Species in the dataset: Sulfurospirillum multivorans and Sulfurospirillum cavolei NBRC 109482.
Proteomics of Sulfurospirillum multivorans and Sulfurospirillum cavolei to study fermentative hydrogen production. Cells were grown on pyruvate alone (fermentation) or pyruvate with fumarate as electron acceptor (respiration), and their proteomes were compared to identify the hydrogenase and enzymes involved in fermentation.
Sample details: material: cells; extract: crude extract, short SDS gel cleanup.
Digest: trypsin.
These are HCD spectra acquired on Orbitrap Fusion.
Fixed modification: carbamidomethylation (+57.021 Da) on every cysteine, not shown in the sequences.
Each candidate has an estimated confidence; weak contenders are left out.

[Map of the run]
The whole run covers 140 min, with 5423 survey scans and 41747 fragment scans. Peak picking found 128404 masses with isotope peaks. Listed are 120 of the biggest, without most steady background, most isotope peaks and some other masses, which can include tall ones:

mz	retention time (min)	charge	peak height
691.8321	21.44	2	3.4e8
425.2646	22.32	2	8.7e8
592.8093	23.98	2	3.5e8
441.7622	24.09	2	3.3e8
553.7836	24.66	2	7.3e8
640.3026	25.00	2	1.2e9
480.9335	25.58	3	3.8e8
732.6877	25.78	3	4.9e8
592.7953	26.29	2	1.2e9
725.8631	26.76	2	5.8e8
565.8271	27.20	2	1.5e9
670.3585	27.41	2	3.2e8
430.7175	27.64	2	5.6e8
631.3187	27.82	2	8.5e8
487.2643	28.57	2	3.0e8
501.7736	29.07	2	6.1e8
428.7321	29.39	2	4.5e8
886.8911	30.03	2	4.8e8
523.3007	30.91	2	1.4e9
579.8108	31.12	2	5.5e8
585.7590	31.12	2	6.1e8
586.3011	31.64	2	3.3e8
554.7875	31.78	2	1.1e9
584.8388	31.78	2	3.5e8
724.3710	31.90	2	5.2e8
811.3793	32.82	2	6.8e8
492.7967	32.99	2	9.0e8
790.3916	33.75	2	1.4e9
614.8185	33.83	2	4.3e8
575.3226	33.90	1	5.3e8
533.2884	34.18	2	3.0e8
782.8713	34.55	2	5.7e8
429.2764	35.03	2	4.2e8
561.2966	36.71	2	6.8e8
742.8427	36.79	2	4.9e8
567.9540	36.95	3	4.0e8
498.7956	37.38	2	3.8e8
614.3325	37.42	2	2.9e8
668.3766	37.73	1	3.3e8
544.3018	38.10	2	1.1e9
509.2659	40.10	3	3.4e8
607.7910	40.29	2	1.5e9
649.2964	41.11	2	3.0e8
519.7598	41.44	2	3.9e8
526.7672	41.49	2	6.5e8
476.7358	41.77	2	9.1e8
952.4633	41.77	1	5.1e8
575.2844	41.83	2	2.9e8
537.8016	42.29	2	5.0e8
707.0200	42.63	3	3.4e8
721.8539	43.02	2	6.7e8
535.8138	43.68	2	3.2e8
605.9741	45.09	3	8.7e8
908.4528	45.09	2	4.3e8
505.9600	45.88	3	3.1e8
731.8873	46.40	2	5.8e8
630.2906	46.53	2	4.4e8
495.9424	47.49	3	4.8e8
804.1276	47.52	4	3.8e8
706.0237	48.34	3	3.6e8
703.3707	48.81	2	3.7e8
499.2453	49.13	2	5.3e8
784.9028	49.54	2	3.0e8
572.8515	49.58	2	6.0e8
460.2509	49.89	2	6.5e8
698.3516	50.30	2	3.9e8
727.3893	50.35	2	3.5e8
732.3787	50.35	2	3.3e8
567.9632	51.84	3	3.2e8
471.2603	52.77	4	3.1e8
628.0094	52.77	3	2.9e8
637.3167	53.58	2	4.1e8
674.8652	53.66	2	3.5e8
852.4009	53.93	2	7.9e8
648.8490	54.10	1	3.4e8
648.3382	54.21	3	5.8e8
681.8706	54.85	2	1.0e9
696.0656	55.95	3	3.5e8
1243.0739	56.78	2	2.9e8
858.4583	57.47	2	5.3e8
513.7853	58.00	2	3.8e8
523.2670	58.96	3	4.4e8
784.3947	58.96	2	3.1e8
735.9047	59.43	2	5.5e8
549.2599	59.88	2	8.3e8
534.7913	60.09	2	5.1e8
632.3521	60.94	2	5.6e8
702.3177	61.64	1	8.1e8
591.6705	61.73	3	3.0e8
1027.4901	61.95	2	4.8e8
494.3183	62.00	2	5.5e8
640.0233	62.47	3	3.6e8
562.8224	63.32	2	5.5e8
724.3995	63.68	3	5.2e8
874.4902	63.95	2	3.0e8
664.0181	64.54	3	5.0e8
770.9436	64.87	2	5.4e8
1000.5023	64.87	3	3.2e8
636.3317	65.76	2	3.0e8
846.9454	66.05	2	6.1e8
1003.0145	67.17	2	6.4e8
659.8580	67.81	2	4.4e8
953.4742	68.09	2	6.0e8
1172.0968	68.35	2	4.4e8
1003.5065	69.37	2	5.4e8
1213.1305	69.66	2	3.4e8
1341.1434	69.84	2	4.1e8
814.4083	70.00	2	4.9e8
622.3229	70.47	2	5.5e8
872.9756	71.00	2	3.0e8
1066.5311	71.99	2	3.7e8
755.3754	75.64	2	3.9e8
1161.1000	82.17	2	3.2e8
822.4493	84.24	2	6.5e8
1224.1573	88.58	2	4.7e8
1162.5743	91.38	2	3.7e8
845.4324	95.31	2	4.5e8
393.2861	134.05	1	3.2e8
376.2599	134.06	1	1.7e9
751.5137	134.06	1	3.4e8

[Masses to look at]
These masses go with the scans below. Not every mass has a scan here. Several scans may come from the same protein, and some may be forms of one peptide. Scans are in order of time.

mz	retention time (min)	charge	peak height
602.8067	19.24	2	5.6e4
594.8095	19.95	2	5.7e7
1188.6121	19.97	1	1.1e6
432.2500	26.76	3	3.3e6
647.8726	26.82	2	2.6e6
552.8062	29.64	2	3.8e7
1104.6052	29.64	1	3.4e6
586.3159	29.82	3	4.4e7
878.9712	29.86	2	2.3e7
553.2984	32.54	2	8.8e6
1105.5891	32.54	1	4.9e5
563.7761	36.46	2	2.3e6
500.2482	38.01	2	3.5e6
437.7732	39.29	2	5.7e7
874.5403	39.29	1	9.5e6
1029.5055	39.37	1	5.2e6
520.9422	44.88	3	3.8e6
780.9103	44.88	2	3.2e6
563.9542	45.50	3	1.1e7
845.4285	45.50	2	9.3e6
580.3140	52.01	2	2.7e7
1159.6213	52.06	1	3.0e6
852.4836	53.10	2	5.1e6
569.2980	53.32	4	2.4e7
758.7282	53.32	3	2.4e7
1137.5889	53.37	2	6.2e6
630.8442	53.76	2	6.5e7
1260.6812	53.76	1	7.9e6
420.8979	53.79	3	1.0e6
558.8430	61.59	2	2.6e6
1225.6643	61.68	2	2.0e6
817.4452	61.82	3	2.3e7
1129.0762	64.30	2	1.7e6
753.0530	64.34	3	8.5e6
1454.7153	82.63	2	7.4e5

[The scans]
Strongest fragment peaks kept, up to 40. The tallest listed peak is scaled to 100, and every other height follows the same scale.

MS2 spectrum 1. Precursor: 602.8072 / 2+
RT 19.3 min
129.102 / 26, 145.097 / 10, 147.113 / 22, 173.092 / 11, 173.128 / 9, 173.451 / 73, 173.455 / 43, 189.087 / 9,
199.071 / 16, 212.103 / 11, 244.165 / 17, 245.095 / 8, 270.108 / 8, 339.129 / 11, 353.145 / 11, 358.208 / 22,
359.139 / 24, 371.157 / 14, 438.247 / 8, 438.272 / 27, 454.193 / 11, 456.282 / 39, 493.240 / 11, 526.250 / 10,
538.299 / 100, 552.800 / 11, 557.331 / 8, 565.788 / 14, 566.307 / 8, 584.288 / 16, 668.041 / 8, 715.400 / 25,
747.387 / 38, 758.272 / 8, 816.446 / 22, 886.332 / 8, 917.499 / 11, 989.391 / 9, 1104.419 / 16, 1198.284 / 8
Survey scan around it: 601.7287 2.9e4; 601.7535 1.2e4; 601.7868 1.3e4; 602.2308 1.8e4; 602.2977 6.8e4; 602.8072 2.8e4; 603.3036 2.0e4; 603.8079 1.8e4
Fragment assignments:
- 129.102: y1-H2O
- 147.113: y1
- 189.087: a2
- 199.071: b2-H2O
- 270.108: b3-H2O
- 358.208: y7++
- 371.157: b4-H2O
- 438.272: y4-H2O
- 456.282: y4
- 557.331: y5
- 715.400: y7
- 816.446: y8
- 917.499: y9
Top hit: ESATTSATP[+15.9949]PVK (35%); else ESATTSATPP[+15.9949]VK (35%)
The doubt is over which residue is modified.

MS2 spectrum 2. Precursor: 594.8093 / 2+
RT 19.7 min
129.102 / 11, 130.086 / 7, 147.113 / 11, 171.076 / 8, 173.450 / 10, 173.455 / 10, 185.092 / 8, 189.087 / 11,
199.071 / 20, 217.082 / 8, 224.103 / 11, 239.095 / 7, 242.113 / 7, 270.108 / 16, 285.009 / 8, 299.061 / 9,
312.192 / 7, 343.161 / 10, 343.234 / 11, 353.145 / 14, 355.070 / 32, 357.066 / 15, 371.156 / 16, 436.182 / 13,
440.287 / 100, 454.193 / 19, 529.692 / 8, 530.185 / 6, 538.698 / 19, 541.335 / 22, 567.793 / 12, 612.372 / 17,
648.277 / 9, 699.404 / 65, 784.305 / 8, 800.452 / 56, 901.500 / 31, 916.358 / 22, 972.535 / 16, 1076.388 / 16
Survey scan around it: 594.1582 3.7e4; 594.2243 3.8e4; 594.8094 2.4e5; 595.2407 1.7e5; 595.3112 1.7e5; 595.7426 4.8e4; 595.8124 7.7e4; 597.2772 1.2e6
Fragment assignments:
- 129.102: y1-H2O
- 130.086: y1-NH3
- 147.113: y1
- 189.087: a2
- 199.071: b2-H2O
- 217.082: b2
- 270.108: b3-H2O
- 343.234: y3
- 371.156: b4-H2O
- 440.287: y4
- 541.335: y5
- 612.372: y6
- 648.277: b7
- 699.404: y7
- 800.452: y8
- 901.500: y9
- 972.535: y10
Top hit: ESATTSATPPVK (99%)

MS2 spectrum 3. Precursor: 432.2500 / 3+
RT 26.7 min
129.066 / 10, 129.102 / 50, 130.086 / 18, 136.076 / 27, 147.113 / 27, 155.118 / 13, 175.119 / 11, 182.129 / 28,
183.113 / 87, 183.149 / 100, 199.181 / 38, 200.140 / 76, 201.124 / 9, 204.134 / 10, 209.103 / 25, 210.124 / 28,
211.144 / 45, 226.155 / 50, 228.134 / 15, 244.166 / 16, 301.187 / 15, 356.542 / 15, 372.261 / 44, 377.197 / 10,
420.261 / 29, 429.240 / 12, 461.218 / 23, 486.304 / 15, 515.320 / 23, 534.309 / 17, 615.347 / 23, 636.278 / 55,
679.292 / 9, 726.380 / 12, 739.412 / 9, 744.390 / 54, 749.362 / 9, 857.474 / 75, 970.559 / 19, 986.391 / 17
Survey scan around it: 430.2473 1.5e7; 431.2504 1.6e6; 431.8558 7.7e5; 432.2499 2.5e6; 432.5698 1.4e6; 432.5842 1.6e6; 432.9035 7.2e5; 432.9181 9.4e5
Fragment assignments:
- 129.102: y1-H2O
- 130.086: y1-NH3
- 147.113: y1
- 200.140: a2
- 210.124: b2-H2O
- 228.134: b2
- 356.542: y9+++
- 372.261: y3
- 420.261: b4-H2O
- 429.240: y7++
- 486.304: y4
- 534.309: y9++
- 615.347: y5
- 726.380: y6-H2O
- 744.390: y6
- 857.474: y7
- 970.559: y8
Top hit: QVPIIEENPKK (99%)

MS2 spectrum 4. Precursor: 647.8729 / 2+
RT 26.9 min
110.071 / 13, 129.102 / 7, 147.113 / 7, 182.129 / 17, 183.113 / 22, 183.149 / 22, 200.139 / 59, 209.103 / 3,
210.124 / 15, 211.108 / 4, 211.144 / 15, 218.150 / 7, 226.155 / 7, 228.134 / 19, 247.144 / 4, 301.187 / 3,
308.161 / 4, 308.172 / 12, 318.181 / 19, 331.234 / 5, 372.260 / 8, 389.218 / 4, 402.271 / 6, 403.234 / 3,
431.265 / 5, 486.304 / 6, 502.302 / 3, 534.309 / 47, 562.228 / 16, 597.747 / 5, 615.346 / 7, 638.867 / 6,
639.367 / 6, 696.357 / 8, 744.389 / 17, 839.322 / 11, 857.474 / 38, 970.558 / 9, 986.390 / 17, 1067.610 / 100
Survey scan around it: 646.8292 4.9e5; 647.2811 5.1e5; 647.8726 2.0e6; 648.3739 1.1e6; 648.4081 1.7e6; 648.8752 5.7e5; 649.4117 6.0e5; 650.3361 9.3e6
The same neutral mass as scan 3, at another charge and at about the same time. Shared peaks include scan 3's y1, y3, y4, y5, y6, y7, y8 and y9++.
Fragment assignments:
- 129.102: y1-H2O
- 147.113: y1
- 183.149: int PI-CO
- 200.139: a2
- 210.124: b2-H2O
- 211.108: b2-NH3
- 211.144: int PI
- 226.155: int PK
- 228.134: b2
- 308.161: b3-NH3
- 372.260: y3
- 486.304: y4
- 534.309: y9++
- 615.346: y5
- 638.867: precursor-H2O++
- 639.367: precursor-H2O++ iso1
- 696.357: int PIIEEN
- 744.389: y6
- 857.474: y7
- 970.558: y8
- 1067.610: y9
Top hit: QVPIIEENPKK (99%)

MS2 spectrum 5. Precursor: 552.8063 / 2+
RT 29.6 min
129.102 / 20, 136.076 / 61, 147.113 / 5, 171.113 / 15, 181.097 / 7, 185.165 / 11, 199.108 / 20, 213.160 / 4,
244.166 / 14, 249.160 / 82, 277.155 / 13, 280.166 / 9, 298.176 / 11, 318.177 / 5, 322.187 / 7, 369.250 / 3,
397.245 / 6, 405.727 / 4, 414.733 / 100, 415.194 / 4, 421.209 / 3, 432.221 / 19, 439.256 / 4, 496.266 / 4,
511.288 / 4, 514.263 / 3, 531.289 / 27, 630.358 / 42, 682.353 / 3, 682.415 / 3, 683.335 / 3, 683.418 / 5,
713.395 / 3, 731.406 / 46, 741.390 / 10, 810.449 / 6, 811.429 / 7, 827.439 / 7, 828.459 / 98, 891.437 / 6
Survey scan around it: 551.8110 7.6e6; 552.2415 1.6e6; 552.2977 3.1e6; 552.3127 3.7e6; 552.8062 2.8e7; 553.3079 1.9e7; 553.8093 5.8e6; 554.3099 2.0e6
Fragment assignments:
- 129.102: y1-H2O
- 136.076: Imm-Y
- 147.113: y1
- 171.113: int PT-CO
- 181.097: int PT-H2O
- 199.108: int PT
- 249.160: a2
- 277.155: b2
- 280.166: int PTV-H2O
- 298.176: int PTV
- 318.177: y3
- 397.245: int PTVV
- 405.727: y8-H2O++
- 414.733: y8++
- 415.194: y4-NH3
- 432.221: y4
- 496.266: y9++
- 511.288: int PTVVN
- 514.263: y5-NH3
- 531.289: y5
- 630.358: y6
- 713.395: y7-H2O
- 731.406: y7
- 810.449: y8-H2O
- 811.429: y8-NH3
- 827.439: b8-NH3
- 828.459: y8
Top hit: LYPTVVNGNK (99%)

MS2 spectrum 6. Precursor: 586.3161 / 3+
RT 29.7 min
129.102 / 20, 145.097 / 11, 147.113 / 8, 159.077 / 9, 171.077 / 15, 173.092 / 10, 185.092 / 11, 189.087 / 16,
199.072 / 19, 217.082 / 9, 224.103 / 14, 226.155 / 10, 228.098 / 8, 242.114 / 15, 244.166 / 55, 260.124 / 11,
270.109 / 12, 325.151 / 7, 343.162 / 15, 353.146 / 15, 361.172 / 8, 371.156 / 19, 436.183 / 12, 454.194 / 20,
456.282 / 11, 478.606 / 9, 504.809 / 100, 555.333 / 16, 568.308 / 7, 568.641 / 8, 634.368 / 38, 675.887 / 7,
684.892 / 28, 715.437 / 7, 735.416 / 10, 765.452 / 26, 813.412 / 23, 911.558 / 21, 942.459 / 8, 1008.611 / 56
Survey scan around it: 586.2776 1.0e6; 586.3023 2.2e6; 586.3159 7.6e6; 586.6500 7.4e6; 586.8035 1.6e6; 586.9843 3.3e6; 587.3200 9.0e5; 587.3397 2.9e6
Against scan 2, the neutral mass is about 568.32 Da heavier. Shared peaks include that scan's b2 and y1. Moved by the same mass: that scan's y3 to 911.558 (y8 here), y4 to 1008.611 (y9 here).
Fragment assignments:
- 129.102: y1-H2O
- 145.097: int AT-CO
- 147.113: y1
- 159.077: int SA
- 173.092: int AT
- 189.087: a2
- 199.072: b2-H2O
- 217.082: b2
- 226.155: y2-H2O
- 244.166: y2
- 260.124: a3
- 270.109: b3-H2O
- 361.172: int SATT
- 371.156: b4-H2O
- 456.282: y8++
- 504.809: y9++
- 555.333: y10++
- 634.368: y12++
- 675.887: y13-H2O++
- 684.892: y13++
- 715.437: y6
- 735.416: y14++
- 911.558: y8
- 1008.611: y9
Top hit: ESATTSATPPVKETLPK (99%)

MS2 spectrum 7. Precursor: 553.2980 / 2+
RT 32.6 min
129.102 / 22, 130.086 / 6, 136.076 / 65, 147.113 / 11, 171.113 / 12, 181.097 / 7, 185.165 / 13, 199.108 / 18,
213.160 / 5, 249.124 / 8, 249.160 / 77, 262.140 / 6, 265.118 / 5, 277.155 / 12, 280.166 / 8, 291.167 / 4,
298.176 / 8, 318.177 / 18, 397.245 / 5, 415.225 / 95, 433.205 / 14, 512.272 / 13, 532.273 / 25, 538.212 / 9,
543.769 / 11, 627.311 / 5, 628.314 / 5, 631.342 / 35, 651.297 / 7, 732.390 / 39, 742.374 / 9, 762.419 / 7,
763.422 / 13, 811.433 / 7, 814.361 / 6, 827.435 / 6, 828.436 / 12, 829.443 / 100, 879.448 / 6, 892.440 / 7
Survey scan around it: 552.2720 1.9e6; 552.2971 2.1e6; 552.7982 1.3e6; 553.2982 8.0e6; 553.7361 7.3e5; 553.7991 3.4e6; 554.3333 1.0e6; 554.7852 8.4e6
Against scan 5, this peptide measures about 0.98 Da heavier. The peaks in common include scan 5's b2, y1 and y3. Shifted by that mass: that scan's y4 to 433.205, y5 to 532.273, y6 to 631.342, y7 to 732.390, y8 to 829.443.
Fragment assignments:
- 129.102: y1-H2O
- 130.086: y1-NH3
- 136.076: Imm-Y
- 147.113: y1
- 171.113: int PT-CO
- 181.097: int PT-H2O
- 199.108: int PT
- 249.160: a2
- 277.155: b2
- 280.166: int PTV-H2O
- 298.176: int PTV
- 318.177: y3
- 397.245: int PTVV
- 415.225: y8++
- 433.205: y4
- 512.272: int PTVVN[+0.9840]
- 532.273: y5
- 631.342: y6
- 732.390: y7
- 811.433: y8-H2O
- 827.435: b8-H2O
- 829.443: y8
Top hit: LYPTVVN[+0.9840]GNK (95%)

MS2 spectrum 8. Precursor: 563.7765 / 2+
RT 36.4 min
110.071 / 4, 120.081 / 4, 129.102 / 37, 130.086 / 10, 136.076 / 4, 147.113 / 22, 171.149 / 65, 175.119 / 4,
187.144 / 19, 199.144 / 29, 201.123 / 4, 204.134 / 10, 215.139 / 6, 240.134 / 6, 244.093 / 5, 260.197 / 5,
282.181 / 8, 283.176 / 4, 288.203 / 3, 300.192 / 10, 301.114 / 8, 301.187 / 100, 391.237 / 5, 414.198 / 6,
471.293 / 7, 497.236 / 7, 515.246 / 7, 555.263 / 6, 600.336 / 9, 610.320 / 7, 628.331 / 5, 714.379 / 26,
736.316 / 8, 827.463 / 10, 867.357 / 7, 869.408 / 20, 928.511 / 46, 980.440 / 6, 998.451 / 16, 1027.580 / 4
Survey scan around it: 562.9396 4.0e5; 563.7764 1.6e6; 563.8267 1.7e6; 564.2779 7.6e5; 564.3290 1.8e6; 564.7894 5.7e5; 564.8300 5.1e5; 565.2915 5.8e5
Fragment assignments:
- 120.081: Imm-F
- 129.102: y1-H2O
- 130.086: y1-NH3
- 147.113: y1
- 240.134: b2-H2O
- 260.197: y2
- 391.237: y3
- 555.263: precursor-NH3++
- 736.316: b6
- 867.357: b7
- 869.408: y7
- 980.440: b8
- 998.451: y8
Top hit: KESFEDMIK (99%)
Likely also present: VVTINEGIPGK, charge 2, m/z 563.83; its peaks: b2 199.144, y2 204.134, b3 300.192, y3 301.187, y5 471.293, y6 600.336, y7 714.379, y8 827.463, y9 928.511, y10 1027.580

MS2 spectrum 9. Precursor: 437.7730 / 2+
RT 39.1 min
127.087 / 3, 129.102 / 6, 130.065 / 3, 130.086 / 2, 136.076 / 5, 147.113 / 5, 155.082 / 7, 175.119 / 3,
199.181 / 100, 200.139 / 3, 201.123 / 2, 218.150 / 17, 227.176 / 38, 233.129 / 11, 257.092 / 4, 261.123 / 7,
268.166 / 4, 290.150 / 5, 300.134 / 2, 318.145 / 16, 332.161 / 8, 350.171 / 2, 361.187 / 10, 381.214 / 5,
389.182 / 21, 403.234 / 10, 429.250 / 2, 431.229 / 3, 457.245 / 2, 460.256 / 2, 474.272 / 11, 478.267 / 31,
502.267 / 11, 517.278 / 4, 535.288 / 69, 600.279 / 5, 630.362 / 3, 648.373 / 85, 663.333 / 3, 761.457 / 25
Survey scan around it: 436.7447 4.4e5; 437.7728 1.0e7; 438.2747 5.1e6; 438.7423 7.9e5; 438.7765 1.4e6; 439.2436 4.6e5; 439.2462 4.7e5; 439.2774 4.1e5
Fragment assignments:
- 127.087: int GP-CO
- 129.102: y1-H2O
- 130.086: y1-NH3
- 136.076: Imm-Y
- 147.113: y1
- 155.082: int GP
- 199.181: a2
- 200.139: y2-H2O
- 201.123: y2-NH3
- 218.150: y2
- 227.176: b2
- 233.129: int PY-CO
- 261.123: int PY
- 268.166: int IGP
- 318.145: int GPY
- 332.161: int PYA
- 381.214: y3
- 389.182: int GPYA
- 431.229: int IGPY
- 460.256: y4-H2O
- 478.267: y4
- 535.288: y5
- 648.373: y6
- 761.457: y7
Top hit: ILIGPYAK (99%)

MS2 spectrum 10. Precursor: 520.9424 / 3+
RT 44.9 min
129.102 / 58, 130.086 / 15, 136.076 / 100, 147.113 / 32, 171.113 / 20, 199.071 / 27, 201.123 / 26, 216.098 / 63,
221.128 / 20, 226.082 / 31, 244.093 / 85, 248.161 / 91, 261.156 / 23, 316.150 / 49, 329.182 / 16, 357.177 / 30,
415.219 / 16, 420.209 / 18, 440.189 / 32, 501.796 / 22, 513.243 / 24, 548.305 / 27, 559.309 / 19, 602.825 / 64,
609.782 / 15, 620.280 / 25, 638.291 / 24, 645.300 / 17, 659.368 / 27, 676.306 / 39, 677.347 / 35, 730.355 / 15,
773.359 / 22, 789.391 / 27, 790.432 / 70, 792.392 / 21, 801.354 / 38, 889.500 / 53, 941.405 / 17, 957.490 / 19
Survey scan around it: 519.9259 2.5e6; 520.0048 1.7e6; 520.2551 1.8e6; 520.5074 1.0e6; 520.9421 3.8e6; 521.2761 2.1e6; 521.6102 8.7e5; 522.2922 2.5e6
Fragment assignments:
- 129.102: y1-H2O
- 130.086: y1-NH3
- 147.113: y1
- 201.123: int LS
- 216.098: a2
- 226.082: b2-H2O
- 244.093: b2
- 248.161: y2
- 316.150: int LSD
- 329.182: a3
- 357.177: b3
- 415.219: int SDIV
- 420.209: y4
- 501.796: y9++
- 548.305: y5
- 559.309: y10++
- 602.825: y11++
- 659.368: y12++
- 677.347: y6
- 790.432: y7
- 889.500: y8
Top hit: NELSDIVLEKGDTK (99%)

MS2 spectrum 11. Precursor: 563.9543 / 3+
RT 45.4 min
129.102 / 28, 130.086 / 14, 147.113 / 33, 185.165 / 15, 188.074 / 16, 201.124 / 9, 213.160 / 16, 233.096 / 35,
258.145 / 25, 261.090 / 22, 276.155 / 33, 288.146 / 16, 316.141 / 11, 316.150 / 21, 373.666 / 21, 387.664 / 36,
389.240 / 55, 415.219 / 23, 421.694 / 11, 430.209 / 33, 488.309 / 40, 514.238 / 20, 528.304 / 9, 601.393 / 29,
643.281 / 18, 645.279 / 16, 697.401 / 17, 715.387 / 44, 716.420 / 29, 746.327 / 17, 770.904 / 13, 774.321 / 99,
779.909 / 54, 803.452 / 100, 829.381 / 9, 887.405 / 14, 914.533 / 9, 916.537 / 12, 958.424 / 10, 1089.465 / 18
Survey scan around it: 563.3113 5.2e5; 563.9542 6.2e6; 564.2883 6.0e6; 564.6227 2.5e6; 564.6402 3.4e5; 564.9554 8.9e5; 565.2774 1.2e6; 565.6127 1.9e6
Fragment assignments:
- 129.102: y1-H2O
- 130.086: y1-NH3
- 147.113: y1
- 185.165: int IV-CO
- 201.124: int LS
- 213.160: int IV
- 233.096: a2
- 258.145: y2-H2O
- 261.090: b2
- 276.155: y2
- 316.150: int LSD
- 387.664: b6++
- 389.240: y3
- 415.219: int SDIV
- 488.309: y4
- 514.238: int ENRN
- 601.393: y5
- 645.279: b5
- 715.387: y12++
- 716.420: y6
- 746.327: a6
- 770.904: y13-H2O++
- 774.321: b6
- 779.909: y13++
- 803.452: y7
- 887.405: b7
- 916.537: y8
- 1089.465: b9
Top hit: MENRNELSDIVLEK (99%)

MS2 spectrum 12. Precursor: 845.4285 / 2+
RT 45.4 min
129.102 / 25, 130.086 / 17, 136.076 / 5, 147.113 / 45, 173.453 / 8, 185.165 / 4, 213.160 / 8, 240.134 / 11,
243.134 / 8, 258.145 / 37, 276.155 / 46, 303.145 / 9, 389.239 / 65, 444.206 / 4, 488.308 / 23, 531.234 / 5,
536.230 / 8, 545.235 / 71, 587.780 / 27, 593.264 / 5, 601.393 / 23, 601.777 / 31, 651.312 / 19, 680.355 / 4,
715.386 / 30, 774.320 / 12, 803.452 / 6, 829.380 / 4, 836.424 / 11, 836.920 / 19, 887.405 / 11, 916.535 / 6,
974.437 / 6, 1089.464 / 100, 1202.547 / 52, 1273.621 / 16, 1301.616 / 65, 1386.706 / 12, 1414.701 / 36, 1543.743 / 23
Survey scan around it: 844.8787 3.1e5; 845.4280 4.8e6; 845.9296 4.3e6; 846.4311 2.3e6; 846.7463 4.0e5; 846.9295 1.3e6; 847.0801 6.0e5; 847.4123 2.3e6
Same neutral mass as scan 11, at another charge and at about the same time. Shared peaks include that scan's y1, y2, y3, y4, y5, y7, y8 and y12++.
Fragment assignments:
- 129.102: y1-H2O
- 130.086: y1-NH3
- 147.113: y1
- 185.165: int IV-CO
- 213.160: int IV
- 243.134: int EL
- 258.145: y2-H2O
- 276.155: y2
- 389.239: y3
- 444.206: b7++
- 488.308: y4
- 531.234: b4
- 536.230: b9-H2O++
- 545.235: b9++
- 593.264: b10-NH3++
- 601.393: y5
- 601.777: b10++
- 651.312: b11++
- 715.386: y12++
- 774.320: b6
- 803.452: y7
- 836.424: precursor-H2O++
- 836.920: precursor-NH3++
- 887.405: b7
- 916.535: y8
- 974.437: b8
- 1089.464: b9
- 1202.547: b10
- 1273.621: a11
- 1301.616: b11
- 1386.706: a12
- 1414.701: b12
- 1543.743: b13
Top hit: MENRNELSDIVLEK (99%)

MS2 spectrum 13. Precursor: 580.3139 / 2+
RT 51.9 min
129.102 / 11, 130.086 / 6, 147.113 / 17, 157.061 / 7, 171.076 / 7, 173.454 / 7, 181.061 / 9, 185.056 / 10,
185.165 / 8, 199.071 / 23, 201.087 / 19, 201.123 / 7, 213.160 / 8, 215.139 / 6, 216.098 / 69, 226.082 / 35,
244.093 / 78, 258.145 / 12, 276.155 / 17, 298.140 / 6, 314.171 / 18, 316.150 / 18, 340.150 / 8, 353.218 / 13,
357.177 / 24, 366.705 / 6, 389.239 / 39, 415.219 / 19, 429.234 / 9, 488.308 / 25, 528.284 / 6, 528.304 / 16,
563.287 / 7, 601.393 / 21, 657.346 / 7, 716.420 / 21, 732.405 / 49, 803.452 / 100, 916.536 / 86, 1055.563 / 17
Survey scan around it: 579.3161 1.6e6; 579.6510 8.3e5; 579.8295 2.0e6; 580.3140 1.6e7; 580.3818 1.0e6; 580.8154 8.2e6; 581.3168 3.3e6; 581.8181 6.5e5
Compared with scan 10, this peptide measures about 401.19 Da lighter. The peaks in common include that scan's b2, b3 and y1. Shifted by that mass: scan 10's y6 to 276.155 (y2 here), y7 to 389.239 (y3 here), y8 to 488.308 (y4 here).
Fragment assignments:
- 129.102: y1-H2O
- 130.086: y1-NH3
- 147.113: y1
- 185.165: int IV-CO
- 201.123: int LS
- 213.160: int IV
- 216.098: a2
- 226.082: b2-H2O
- 244.093: b2
- 258.145: y2-H2O
- 276.155: y2
- 298.140: int LSD-H2O
- 316.150: int LSD
- 340.150: b3-NH3
- 357.177: b3
- 389.239: y3
- 415.219: int SDIV
- 429.234: int LSDI
- 488.308: y4
- 601.393: y5
- 716.420: y6
- 803.452: y7
- 916.536: y8
Top hit: NELSDIVLEK (99%)

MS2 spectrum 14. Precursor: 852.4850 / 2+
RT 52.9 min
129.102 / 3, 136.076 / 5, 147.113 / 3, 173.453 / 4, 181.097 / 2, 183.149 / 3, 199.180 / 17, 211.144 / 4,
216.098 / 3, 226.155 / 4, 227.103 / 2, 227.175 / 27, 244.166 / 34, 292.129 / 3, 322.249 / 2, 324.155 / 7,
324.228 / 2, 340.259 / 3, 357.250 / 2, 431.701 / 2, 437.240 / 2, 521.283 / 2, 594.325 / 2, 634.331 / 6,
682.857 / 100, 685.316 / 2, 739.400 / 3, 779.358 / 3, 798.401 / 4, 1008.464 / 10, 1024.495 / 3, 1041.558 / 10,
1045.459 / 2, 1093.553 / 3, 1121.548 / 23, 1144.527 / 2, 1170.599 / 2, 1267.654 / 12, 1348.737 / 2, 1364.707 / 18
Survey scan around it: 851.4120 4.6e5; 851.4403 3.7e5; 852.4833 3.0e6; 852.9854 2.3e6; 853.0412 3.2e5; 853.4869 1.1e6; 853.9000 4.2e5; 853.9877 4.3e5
Fragment assignments:
- 129.102: y1-H2O
- 147.113: y1
- 183.149: int LP-CO
- 199.180: a2
- 211.144: int LP
- 226.155: y2-H2O
- 227.103: int PE
- 227.175: b2
- 244.166: y2
- 322.249: b3-H2O
- 324.155: int PPE
- 324.228: int ILP
- 340.259: b3
- 357.250: y3
- 437.240: int LPPE
- 521.283: y9++
- 634.331: y11++
- 682.857: y12++
- 685.316: int PTQETQ
- 739.400: y13++
- 1041.558: y9
- 1170.599: y10
- 1267.654: y11
- 1364.707: y12
Top hit: LILPPEPTQETQIPK (99%)

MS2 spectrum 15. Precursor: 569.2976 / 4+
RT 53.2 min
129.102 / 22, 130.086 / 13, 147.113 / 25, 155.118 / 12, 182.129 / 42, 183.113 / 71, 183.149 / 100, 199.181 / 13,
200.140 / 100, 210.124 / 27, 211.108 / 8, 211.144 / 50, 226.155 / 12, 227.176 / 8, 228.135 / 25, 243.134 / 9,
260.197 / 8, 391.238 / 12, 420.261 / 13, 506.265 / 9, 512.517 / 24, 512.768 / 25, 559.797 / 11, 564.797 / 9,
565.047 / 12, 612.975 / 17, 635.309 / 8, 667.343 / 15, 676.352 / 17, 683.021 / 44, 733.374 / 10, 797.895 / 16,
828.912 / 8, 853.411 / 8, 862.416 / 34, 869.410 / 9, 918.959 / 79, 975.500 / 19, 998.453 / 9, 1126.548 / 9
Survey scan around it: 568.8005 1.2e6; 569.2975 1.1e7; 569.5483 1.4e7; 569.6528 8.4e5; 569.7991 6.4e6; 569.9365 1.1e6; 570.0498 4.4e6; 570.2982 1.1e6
Compared with scan 3, this peptide measures about 979.43 Da heavier. The peaks in common include that scan's b2 and y1. Shifted by that mass, divided by the ion's charge: that scan's y7++ to 918.959 (y15++ here), y9+++ to 683.021 (y17+++ here).
Fragment assignments:
- 129.102: y1-H2O
- 130.086: y1-NH3
- 147.113: y1
- 183.149: int PI-CO
- 199.181: int II-CO
- 200.140: a2
- 210.124: b2-H2O
- 211.108: b2-NH3
- 211.144: int PI
- 226.155: int PK
- 227.176: int II
- 228.135: b2
- 243.134: int IE
- 260.197: y2
- 391.238: y3
- 420.261: b4-H2O
- 506.265: y4
- 512.517: y17++++
- 512.768: y17++++ iso1
- 564.797: precursor-H2O++++
- 565.047: precursor-NH3++++
- 612.975: y15+++
- 635.309: y5
- 667.343: y11-H2O++
- 676.352: y11++
- 683.021: y17+++
- 733.374: y12++
- 797.895: y13++
- 853.411: y14-H2O++
- 862.416: y14++
- 869.410: y7
- 918.959: y15++
- 975.500: y16++
- 998.453: y8
- 1126.548: y9
Top hit: QVPIIEENPKKESFEDMIK (99%)

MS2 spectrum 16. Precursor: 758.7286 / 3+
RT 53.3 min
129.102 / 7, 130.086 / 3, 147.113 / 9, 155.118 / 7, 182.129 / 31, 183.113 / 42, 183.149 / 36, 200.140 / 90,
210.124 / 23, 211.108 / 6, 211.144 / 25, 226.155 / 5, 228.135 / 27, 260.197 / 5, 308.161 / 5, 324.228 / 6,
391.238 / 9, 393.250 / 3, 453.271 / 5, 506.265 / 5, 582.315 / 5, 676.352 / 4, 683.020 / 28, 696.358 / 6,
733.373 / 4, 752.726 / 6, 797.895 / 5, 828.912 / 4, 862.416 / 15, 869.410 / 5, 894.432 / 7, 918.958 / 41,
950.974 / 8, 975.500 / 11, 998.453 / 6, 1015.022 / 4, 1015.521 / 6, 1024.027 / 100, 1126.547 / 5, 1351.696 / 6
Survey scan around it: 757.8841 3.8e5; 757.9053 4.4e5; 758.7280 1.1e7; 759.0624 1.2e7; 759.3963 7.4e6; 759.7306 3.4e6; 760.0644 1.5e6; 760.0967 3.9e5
Same neutral mass as scan 15, at another charge and at about the same time. The peaks in common include scan 15's y9, y11++, y12++, y13++, y14++, y15++, y16++ and y17+++.
Fragment assignments:
- 129.102: y1-H2O
- 130.086: y1-NH3
- 147.113: y1
- 183.149: int PI-CO
- 200.140: a2
- 210.124: b2-H2O
- 211.108: b2-NH3
- 211.144: int PI
- 226.155: int PK
- 228.135: b2
- 260.197: y2
- 308.161: b3-NH3
- 324.228: int PII
- 391.238: y3
- 453.271: int PIIE
- 506.265: y4
- 582.315: int PIIEE
- 676.352: y11++
- 683.020: y17+++
- 696.358: int PIIEEN
- 733.373: y12++
- 752.726: precursor-H2O+++
- 797.895: y13++
- 862.416: y14++
- 869.410: y7
- 918.958: y15++
- 975.500: y16++
- 998.453: y8
- 1015.022: y17-H2O++
- 1015.521: y17-NH3++
- 1024.027: y17++
- 1126.547: y9
- 1351.696: y11
Top hit: QVPIIEENPKKESFEDMIK (99%)

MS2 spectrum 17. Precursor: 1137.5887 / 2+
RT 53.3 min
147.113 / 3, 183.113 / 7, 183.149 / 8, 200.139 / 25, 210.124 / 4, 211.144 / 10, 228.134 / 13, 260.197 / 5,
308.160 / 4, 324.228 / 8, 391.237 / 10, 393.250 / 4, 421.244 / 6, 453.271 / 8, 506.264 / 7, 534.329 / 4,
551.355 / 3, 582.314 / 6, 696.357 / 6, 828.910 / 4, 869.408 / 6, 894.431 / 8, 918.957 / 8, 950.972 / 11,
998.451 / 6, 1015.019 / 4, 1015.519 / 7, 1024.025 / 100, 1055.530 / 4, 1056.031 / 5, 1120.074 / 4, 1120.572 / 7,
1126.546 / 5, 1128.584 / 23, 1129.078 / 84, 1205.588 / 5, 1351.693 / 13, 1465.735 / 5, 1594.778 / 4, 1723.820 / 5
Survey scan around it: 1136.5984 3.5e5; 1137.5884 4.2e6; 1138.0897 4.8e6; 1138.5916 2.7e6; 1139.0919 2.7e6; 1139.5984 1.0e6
The same neutral mass as scan 16, at another charge and at about the same time. Shared peaks include that scan's y3, y4, y7, y8, y9, y11, y15++ and y17++.
Fragment assignments:
- 147.113: y1
- 183.149: int PI-CO
- 200.139: a2
- 210.124: b2-H2O
- 211.144: int PI
- 228.134: b2
- 260.197: y2
- 308.160: b3-NH3
- 324.228: int PII
- 391.237: y3
- 421.244: b4-NH3
- 453.271: int PIIE
- 506.264: y4
- 534.329: b5-NH3
- 551.355: b5
- 582.314: int PIIEE
- 696.357: int PIIEEN
- 869.408: y7
- 918.957: y15++
- 998.451: y8
- 1015.019: y17-H2O++
- 1015.519: y17-NH3++
- 1024.025: y17++
- 1055.530: b18-H2O++
- 1056.031: b18-NH3++
- 1126.546: y9
- 1128.584: precursor-H2O++
- 1129.078: precursor-NH3++
- 1351.693: y11
- 1465.735: y12
- 1594.778: y13
- 1723.820: y14
Top hit: QVPIIEENPKKESFEDMIK (99%)

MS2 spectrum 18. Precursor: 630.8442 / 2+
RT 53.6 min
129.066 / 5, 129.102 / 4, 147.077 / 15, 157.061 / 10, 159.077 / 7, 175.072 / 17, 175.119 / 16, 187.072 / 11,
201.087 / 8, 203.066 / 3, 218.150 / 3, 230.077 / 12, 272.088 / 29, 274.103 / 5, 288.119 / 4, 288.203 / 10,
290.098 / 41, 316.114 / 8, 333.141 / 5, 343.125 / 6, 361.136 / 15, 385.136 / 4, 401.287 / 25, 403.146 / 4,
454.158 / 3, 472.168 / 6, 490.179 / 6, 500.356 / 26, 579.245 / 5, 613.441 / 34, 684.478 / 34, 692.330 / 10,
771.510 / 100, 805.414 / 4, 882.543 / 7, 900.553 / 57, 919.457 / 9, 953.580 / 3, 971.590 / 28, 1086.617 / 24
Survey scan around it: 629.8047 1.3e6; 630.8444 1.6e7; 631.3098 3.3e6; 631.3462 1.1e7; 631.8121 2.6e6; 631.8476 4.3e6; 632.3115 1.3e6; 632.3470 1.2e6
Fragment assignments:
- 147.077: a2
- 157.061: b2-H2O
- 159.077: int SA
- 175.072: b2
- 175.119: y1
- 187.072: int DA
- 201.087: int AE
- 203.066: int SD
- 272.088: b3-H2O
- 274.103: int SDA
- 288.119: int AES
- 288.203: y2
- 290.098: b3
- 316.114: int DAE
- 333.141: a4
- 343.125: b4-H2O
- 361.136: b4
- 401.287: y3
- 403.146: int SDAE
- 472.168: b5-H2O
- 490.179: b5
- 500.356: y4
- 613.441: y5
- 684.478: y6
- 771.510: y7
- 882.543: y8-H2O
- 900.553: y8
- 953.580: y9-H2O
- 971.590: y9
- 1086.617: y10
Top hit: SSDAESALVLIR (99%)

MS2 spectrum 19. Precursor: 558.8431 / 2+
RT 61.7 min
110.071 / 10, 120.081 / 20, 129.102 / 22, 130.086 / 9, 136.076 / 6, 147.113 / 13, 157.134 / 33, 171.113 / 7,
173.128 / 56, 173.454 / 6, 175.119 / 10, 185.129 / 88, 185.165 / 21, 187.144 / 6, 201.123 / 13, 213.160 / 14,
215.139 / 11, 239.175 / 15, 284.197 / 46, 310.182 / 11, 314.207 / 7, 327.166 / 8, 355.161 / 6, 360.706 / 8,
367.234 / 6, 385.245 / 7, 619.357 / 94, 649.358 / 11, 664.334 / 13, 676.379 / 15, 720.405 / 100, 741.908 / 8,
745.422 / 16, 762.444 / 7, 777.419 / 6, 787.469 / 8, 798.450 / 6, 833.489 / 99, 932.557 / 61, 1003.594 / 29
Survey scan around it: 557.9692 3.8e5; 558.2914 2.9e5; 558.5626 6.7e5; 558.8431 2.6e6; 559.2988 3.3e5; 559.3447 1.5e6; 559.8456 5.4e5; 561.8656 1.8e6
Fragment assignments:
- 120.081: Imm-F
- 157.134: a2
- 171.113: int AV
- 175.119: y1
- 185.129: b2
- 185.165: int VI-CO
- 187.144: int IT-CO
- 213.160: int VI
- 215.139: int IT
- 284.197: b3
- 310.182: y5++
- 314.207: int VIT
- 360.706: y6++
- 385.245: int AVIT
- 619.357: y5
- 720.405: y6
- 833.489: y7
- 932.557: y8
- 1003.594: y9
Top hit: IAVITPLFSR (99%)

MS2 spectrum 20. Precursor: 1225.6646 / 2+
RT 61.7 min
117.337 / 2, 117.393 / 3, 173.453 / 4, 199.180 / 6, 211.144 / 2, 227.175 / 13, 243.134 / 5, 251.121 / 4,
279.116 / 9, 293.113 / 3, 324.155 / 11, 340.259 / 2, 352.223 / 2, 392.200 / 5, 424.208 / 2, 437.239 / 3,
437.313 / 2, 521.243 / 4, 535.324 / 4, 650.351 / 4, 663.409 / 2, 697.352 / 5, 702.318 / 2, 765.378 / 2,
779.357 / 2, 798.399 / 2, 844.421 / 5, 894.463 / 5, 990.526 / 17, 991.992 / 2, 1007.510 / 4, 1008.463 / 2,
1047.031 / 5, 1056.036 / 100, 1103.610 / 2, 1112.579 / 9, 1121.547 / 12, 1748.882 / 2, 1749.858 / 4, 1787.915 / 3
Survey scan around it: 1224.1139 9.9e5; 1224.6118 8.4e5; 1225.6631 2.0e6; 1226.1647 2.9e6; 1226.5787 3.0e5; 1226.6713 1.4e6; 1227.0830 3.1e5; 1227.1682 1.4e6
Compared with scan 14, the neutral mass is about 746.36 Da heavier. The peaks in common include scan 14's b2 and b3. Moved by the same mass, divided by the ion's charge: scan 14's y2 to 990.526 (y8 here), y3 to 1103.610 (y9 here), y9 to 1787.915 (y15 here), y9++ to 894.463 (y15++ here), y11++ to 1007.510 (y17++ here).
Fragment assignments:
- 199.180: a2
- 211.144: int LP
- 227.175: b2
- 324.155: int PPE
- 340.259: b3
- 437.239: int LPPE
- 437.313: b4
- 535.324: y4
- 650.351: y5
- 663.409: b6
- 697.352: int PKDDQL
- 765.378: y6
- 894.463: y15++
- 990.526: y8
- 1007.510: y17++
- 1047.031: y18-H2O++
- 1056.036: y18++
- 1103.610: y9
- 1112.579: y19++
- 1787.915: y15
Top hit: LILPPEPTQETQIPKDDQLFK (90%)

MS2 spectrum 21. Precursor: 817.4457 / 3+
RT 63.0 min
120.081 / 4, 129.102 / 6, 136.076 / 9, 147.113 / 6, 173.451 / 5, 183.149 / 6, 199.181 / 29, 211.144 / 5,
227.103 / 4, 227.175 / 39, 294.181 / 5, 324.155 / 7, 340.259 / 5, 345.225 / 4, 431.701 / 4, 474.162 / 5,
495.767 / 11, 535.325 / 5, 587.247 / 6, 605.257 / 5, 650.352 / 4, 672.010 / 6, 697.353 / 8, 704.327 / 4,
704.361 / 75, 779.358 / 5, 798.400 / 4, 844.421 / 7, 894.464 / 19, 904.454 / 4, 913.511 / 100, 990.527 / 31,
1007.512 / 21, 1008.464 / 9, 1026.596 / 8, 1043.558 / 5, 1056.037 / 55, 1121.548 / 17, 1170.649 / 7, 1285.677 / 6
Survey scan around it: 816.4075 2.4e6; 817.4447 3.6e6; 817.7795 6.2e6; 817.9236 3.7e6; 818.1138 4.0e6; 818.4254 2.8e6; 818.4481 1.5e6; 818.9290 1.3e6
Same neutral mass as scan 20, in a different charge state. Shared peaks include that scan's b2, b3, y4, y5, y8, y15++, y17++ and y18++.
Fragment assignments:
- 120.081: Imm-F
- 129.102: y1-H2O
- 147.113: y1
- 183.149: int LP-CO
- 199.181: a2
- 211.144: int LP
- 227.103: int PE
- 227.175: b2
- 294.181: y2
- 324.155: int PPE
- 340.259: b3
- 495.767: y8++
- 535.325: y4
- 650.352: y5
- 697.353: int PKDDQL
- 704.361: y18+++
- 894.464: y15++
- 990.527: y8
- 1007.512: y17++
- 1056.037: y18++
Top hit: LILPPEPTQETQIPKDDQLFK (90%)
Likely also present: VSYDGSLPGSIVDAVR, charge 2, m/z 817.92; its peaks: y3 345.225, y9 913.511, y10 1026.596, y12 1170.649, y13 1285.677

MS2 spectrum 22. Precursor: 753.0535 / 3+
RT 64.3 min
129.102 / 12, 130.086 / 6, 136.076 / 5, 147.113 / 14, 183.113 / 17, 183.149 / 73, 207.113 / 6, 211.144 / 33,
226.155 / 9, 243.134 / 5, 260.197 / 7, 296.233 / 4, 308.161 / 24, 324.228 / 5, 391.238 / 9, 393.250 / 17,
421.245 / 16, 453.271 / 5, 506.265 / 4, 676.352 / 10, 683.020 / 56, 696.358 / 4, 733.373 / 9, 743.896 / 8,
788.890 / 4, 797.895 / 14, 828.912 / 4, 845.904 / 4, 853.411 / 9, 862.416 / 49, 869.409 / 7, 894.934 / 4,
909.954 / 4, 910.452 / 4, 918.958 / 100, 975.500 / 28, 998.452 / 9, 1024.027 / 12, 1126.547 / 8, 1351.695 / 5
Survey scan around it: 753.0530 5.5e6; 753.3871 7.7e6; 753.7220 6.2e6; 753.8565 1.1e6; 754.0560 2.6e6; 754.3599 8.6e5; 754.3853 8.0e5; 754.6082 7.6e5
Relative to scan 15, the neutral mass is about 17.02 Da lighter. The peaks in common include scan 15's y9, y11++, y12++, y13++, y14++, y15++, y16++ and y17+++.
Fragment assignments:
- 129.102: y1-H2O
- 130.086: y1-NH3
- 147.113: y1
- 183.113: a2
- 183.149: int PI-CO
- 211.144: int PI
- 226.155: int PK
- 243.134: int IE
- 260.197: y2
- 308.161: b3
- 324.228: int PII
- 391.238: y3
- 393.250: a4
- 421.245: b4
- 453.271: int PIIE
- 506.265: y4
- 676.352: y11++
- 683.020: y17+++
- 696.358: int PIIEEN
- 733.373: y12++
- 788.890: y13-H2O++
- 797.895: y13++
- 853.411: y14-H2O++
- 862.416: y14++
- 869.409: y7
- 909.954: y15-H2O++
- 910.452: y15-NH3++
- 918.958: y15++
- 975.500: y16++
- 998.452: y8
- 1024.027: y17++
- 1126.547: y9
- 1351.695: y11
Top hit: [-17.0265]-QVPIIEENPKKESFEDMIK (99%)

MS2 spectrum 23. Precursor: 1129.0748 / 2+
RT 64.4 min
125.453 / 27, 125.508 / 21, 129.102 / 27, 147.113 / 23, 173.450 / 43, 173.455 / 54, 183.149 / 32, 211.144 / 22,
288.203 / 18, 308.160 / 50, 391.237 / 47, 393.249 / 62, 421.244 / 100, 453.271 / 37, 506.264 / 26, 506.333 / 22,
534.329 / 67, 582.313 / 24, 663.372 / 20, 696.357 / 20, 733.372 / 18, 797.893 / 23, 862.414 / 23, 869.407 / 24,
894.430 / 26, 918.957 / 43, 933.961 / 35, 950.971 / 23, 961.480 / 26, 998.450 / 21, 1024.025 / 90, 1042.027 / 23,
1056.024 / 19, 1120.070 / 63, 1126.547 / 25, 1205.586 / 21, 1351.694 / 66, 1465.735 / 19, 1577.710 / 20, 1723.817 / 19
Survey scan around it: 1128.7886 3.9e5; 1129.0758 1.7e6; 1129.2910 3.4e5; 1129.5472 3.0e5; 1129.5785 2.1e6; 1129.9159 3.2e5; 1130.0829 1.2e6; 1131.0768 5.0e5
The same neutral mass as scan 22, in a different charge state and at about the same time. Recurring here: that scan's y8, y9, y11, y12++, y13++, y14++, y15++ and y17++.
Fragment assignments:
- 129.102: y1-H2O
- 147.113: y1
- 183.149: int PI-CO
- 211.144: int PI
- 308.160: b3
- 391.237: y3
- 393.249: a4
- 421.244: b4
- 453.271: int PIIE
- 506.264: y4
- 506.333: a5
- 534.329: b5
- 582.313: int PIIEE
- 663.372: b6
- 696.357: int PIIEEN
- 733.372: y12++
- 797.893: y13++
- 862.414: y14++
- 869.407: y7
- 918.957: y15++
- 933.961: b16++
- 998.450: y8
- 1024.025: y17++
- 1056.024: b18++
- 1120.070: precursor-H2O++
- 1126.547: y9
- 1351.694: y11
- 1465.735: y12
- 1723.817: y14
Top hit: [-17.0265]-QVPIIEENPKKESFEDMIK (99%)

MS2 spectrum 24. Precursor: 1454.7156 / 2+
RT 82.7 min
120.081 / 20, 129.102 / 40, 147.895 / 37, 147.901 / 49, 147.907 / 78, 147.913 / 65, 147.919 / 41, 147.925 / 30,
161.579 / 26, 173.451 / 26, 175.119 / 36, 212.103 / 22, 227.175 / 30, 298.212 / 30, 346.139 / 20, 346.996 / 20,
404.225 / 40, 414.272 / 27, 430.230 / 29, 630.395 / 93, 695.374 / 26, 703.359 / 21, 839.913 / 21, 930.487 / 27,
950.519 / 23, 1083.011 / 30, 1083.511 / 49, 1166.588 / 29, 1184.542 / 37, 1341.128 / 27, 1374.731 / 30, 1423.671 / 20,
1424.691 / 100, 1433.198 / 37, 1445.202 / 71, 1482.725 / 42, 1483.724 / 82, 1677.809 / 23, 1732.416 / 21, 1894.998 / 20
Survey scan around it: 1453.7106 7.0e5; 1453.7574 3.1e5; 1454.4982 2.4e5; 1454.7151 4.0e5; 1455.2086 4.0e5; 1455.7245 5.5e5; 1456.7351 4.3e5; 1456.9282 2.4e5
Fragment assignments:
- 129.102: y1-H2O
- 430.230: y4
- 703.359: y7
- 930.487: y10
- 1445.202: precursor-H2O++
Top hit: STEISDTPSGSANAGIYVQVGAVATTPDAK picked at isotope +1 (55%)

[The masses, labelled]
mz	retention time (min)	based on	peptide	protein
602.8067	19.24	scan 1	ESATTSATP[+15.9949]PVK (only a guess)	Membrane protein (A0AA86AJT2), if the peptide is right
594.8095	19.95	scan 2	ESATTSATPPVK	Membrane protein (A0AA86AJT2)
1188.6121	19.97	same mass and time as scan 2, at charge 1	ESATTSATPPVK	Membrane protein (A0AA86AJT2)
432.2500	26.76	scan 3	QVPIIEENPKK	Membrane protein (A0AA86AJT2)
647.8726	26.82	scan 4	QVPIIEENPKK	Membrane protein (A0AA86AJT2)
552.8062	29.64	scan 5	LYPTVVNGNK	Membrane protein (A0AA86AJT2)
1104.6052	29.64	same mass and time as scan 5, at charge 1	LYPTVVNGNK	Membrane protein (A0AA86AJT2)
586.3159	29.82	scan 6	ESATTSATPPVKETLPK	Membrane protein (A0AA86AJT2)
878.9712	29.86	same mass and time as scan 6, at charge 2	ESATTSATPPVKETLPK	Membrane protein (A0AA86AJT2)
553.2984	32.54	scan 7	LYPTVVN[+0.9840]GNK	Membrane protein (A0AA86AJT2)
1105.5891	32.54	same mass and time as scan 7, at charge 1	LYPTVVN[+0.9840]GNK	Membrane protein (A0AA86AJT2)
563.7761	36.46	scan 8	KESFEDMIK	Membrane protein (A0AA86AJT2)
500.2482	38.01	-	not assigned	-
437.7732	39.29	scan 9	ILIGPYAK	Membrane protein (A0AA86AJT2)
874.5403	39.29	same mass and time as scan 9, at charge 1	ILIGPYAK	Membrane protein (A0AA86AJT2)
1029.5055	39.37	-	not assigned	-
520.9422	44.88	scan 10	NELSDIVLEKGDTK	Membrane protein (A0AA86AJT2)
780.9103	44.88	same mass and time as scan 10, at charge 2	NELSDIVLEKGDTK	Membrane protein (A0AA86AJT2)
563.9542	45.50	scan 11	MENRNELSDIVLEK	Membrane protein (A0AA86AJT2)
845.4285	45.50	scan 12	MENRNELSDIVLEK	Membrane protein (A0AA86AJT2)
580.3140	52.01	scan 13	NELSDIVLEK	Membrane protein (A0AA86AJT2)
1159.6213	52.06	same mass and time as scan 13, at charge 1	NELSDIVLEK	Membrane protein (A0AA86AJT2)
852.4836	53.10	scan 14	LILPPEPTQETQIPK	Membrane protein (A0AA86AJT2)
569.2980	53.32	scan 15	QVPIIEENPKKESFEDMIK	Membrane protein (A0AA86AJT2)
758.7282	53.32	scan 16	QVPIIEENPKKESFEDMIK	Membrane protein (A0AA86AJT2)
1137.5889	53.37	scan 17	QVPIIEENPKKESFEDMIK	Membrane protein (A0AA86AJT2)
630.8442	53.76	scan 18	SSDAESALVLIR	Membrane protein (A0AA86AJT2)
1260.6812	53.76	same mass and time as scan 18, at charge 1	SSDAESALVLIR	Membrane protein (A0AA86AJT2)
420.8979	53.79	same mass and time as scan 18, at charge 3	SSDAESALVLIR	Membrane protein (A0AA86AJT2)
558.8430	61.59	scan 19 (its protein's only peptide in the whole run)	IAVITPLFSR	D-3-phosphoglycerate dehydrogenase-like protein (A0AA86APY0) (rests on one peptide)
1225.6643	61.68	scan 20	LILPPEPTQETQIPKDDQLFK	Membrane protein (A0AA86AJT2)
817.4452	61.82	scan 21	LILPPEPTQETQIPKDDQLFK	Membrane protein (A0AA86AJT2)
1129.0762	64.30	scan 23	[-17.0265]-QVPIIEENPKKESFEDMIK	Membrane protein (A0AA86AJT2)
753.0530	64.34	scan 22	[-17.0265]-QVPIIEENPKKESFEDMIK	Membrane protein (A0AA86AJT2)
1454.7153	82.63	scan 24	STEISDTPSGSANAGIYVQVGAVATTPDAK picked at isotope +1 (uncertain)	Membrane protein (A0AA86AJT2), if the peptide is right

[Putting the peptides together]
- Scans 2, 3, 4, 5, 6, 7, 8, 9, 10, 11, 12, 13, 14, 15, 16, 17, 18, 20, 21, 22 and 23: 13 peptides of Membrane protein (SMUL_0751, A0AA86AJT2). These scans cover residues 1-18, 57-96, 118-134, 195-204 and 208-227 of its 240 residues. Scans 1 and 24 may belong here too.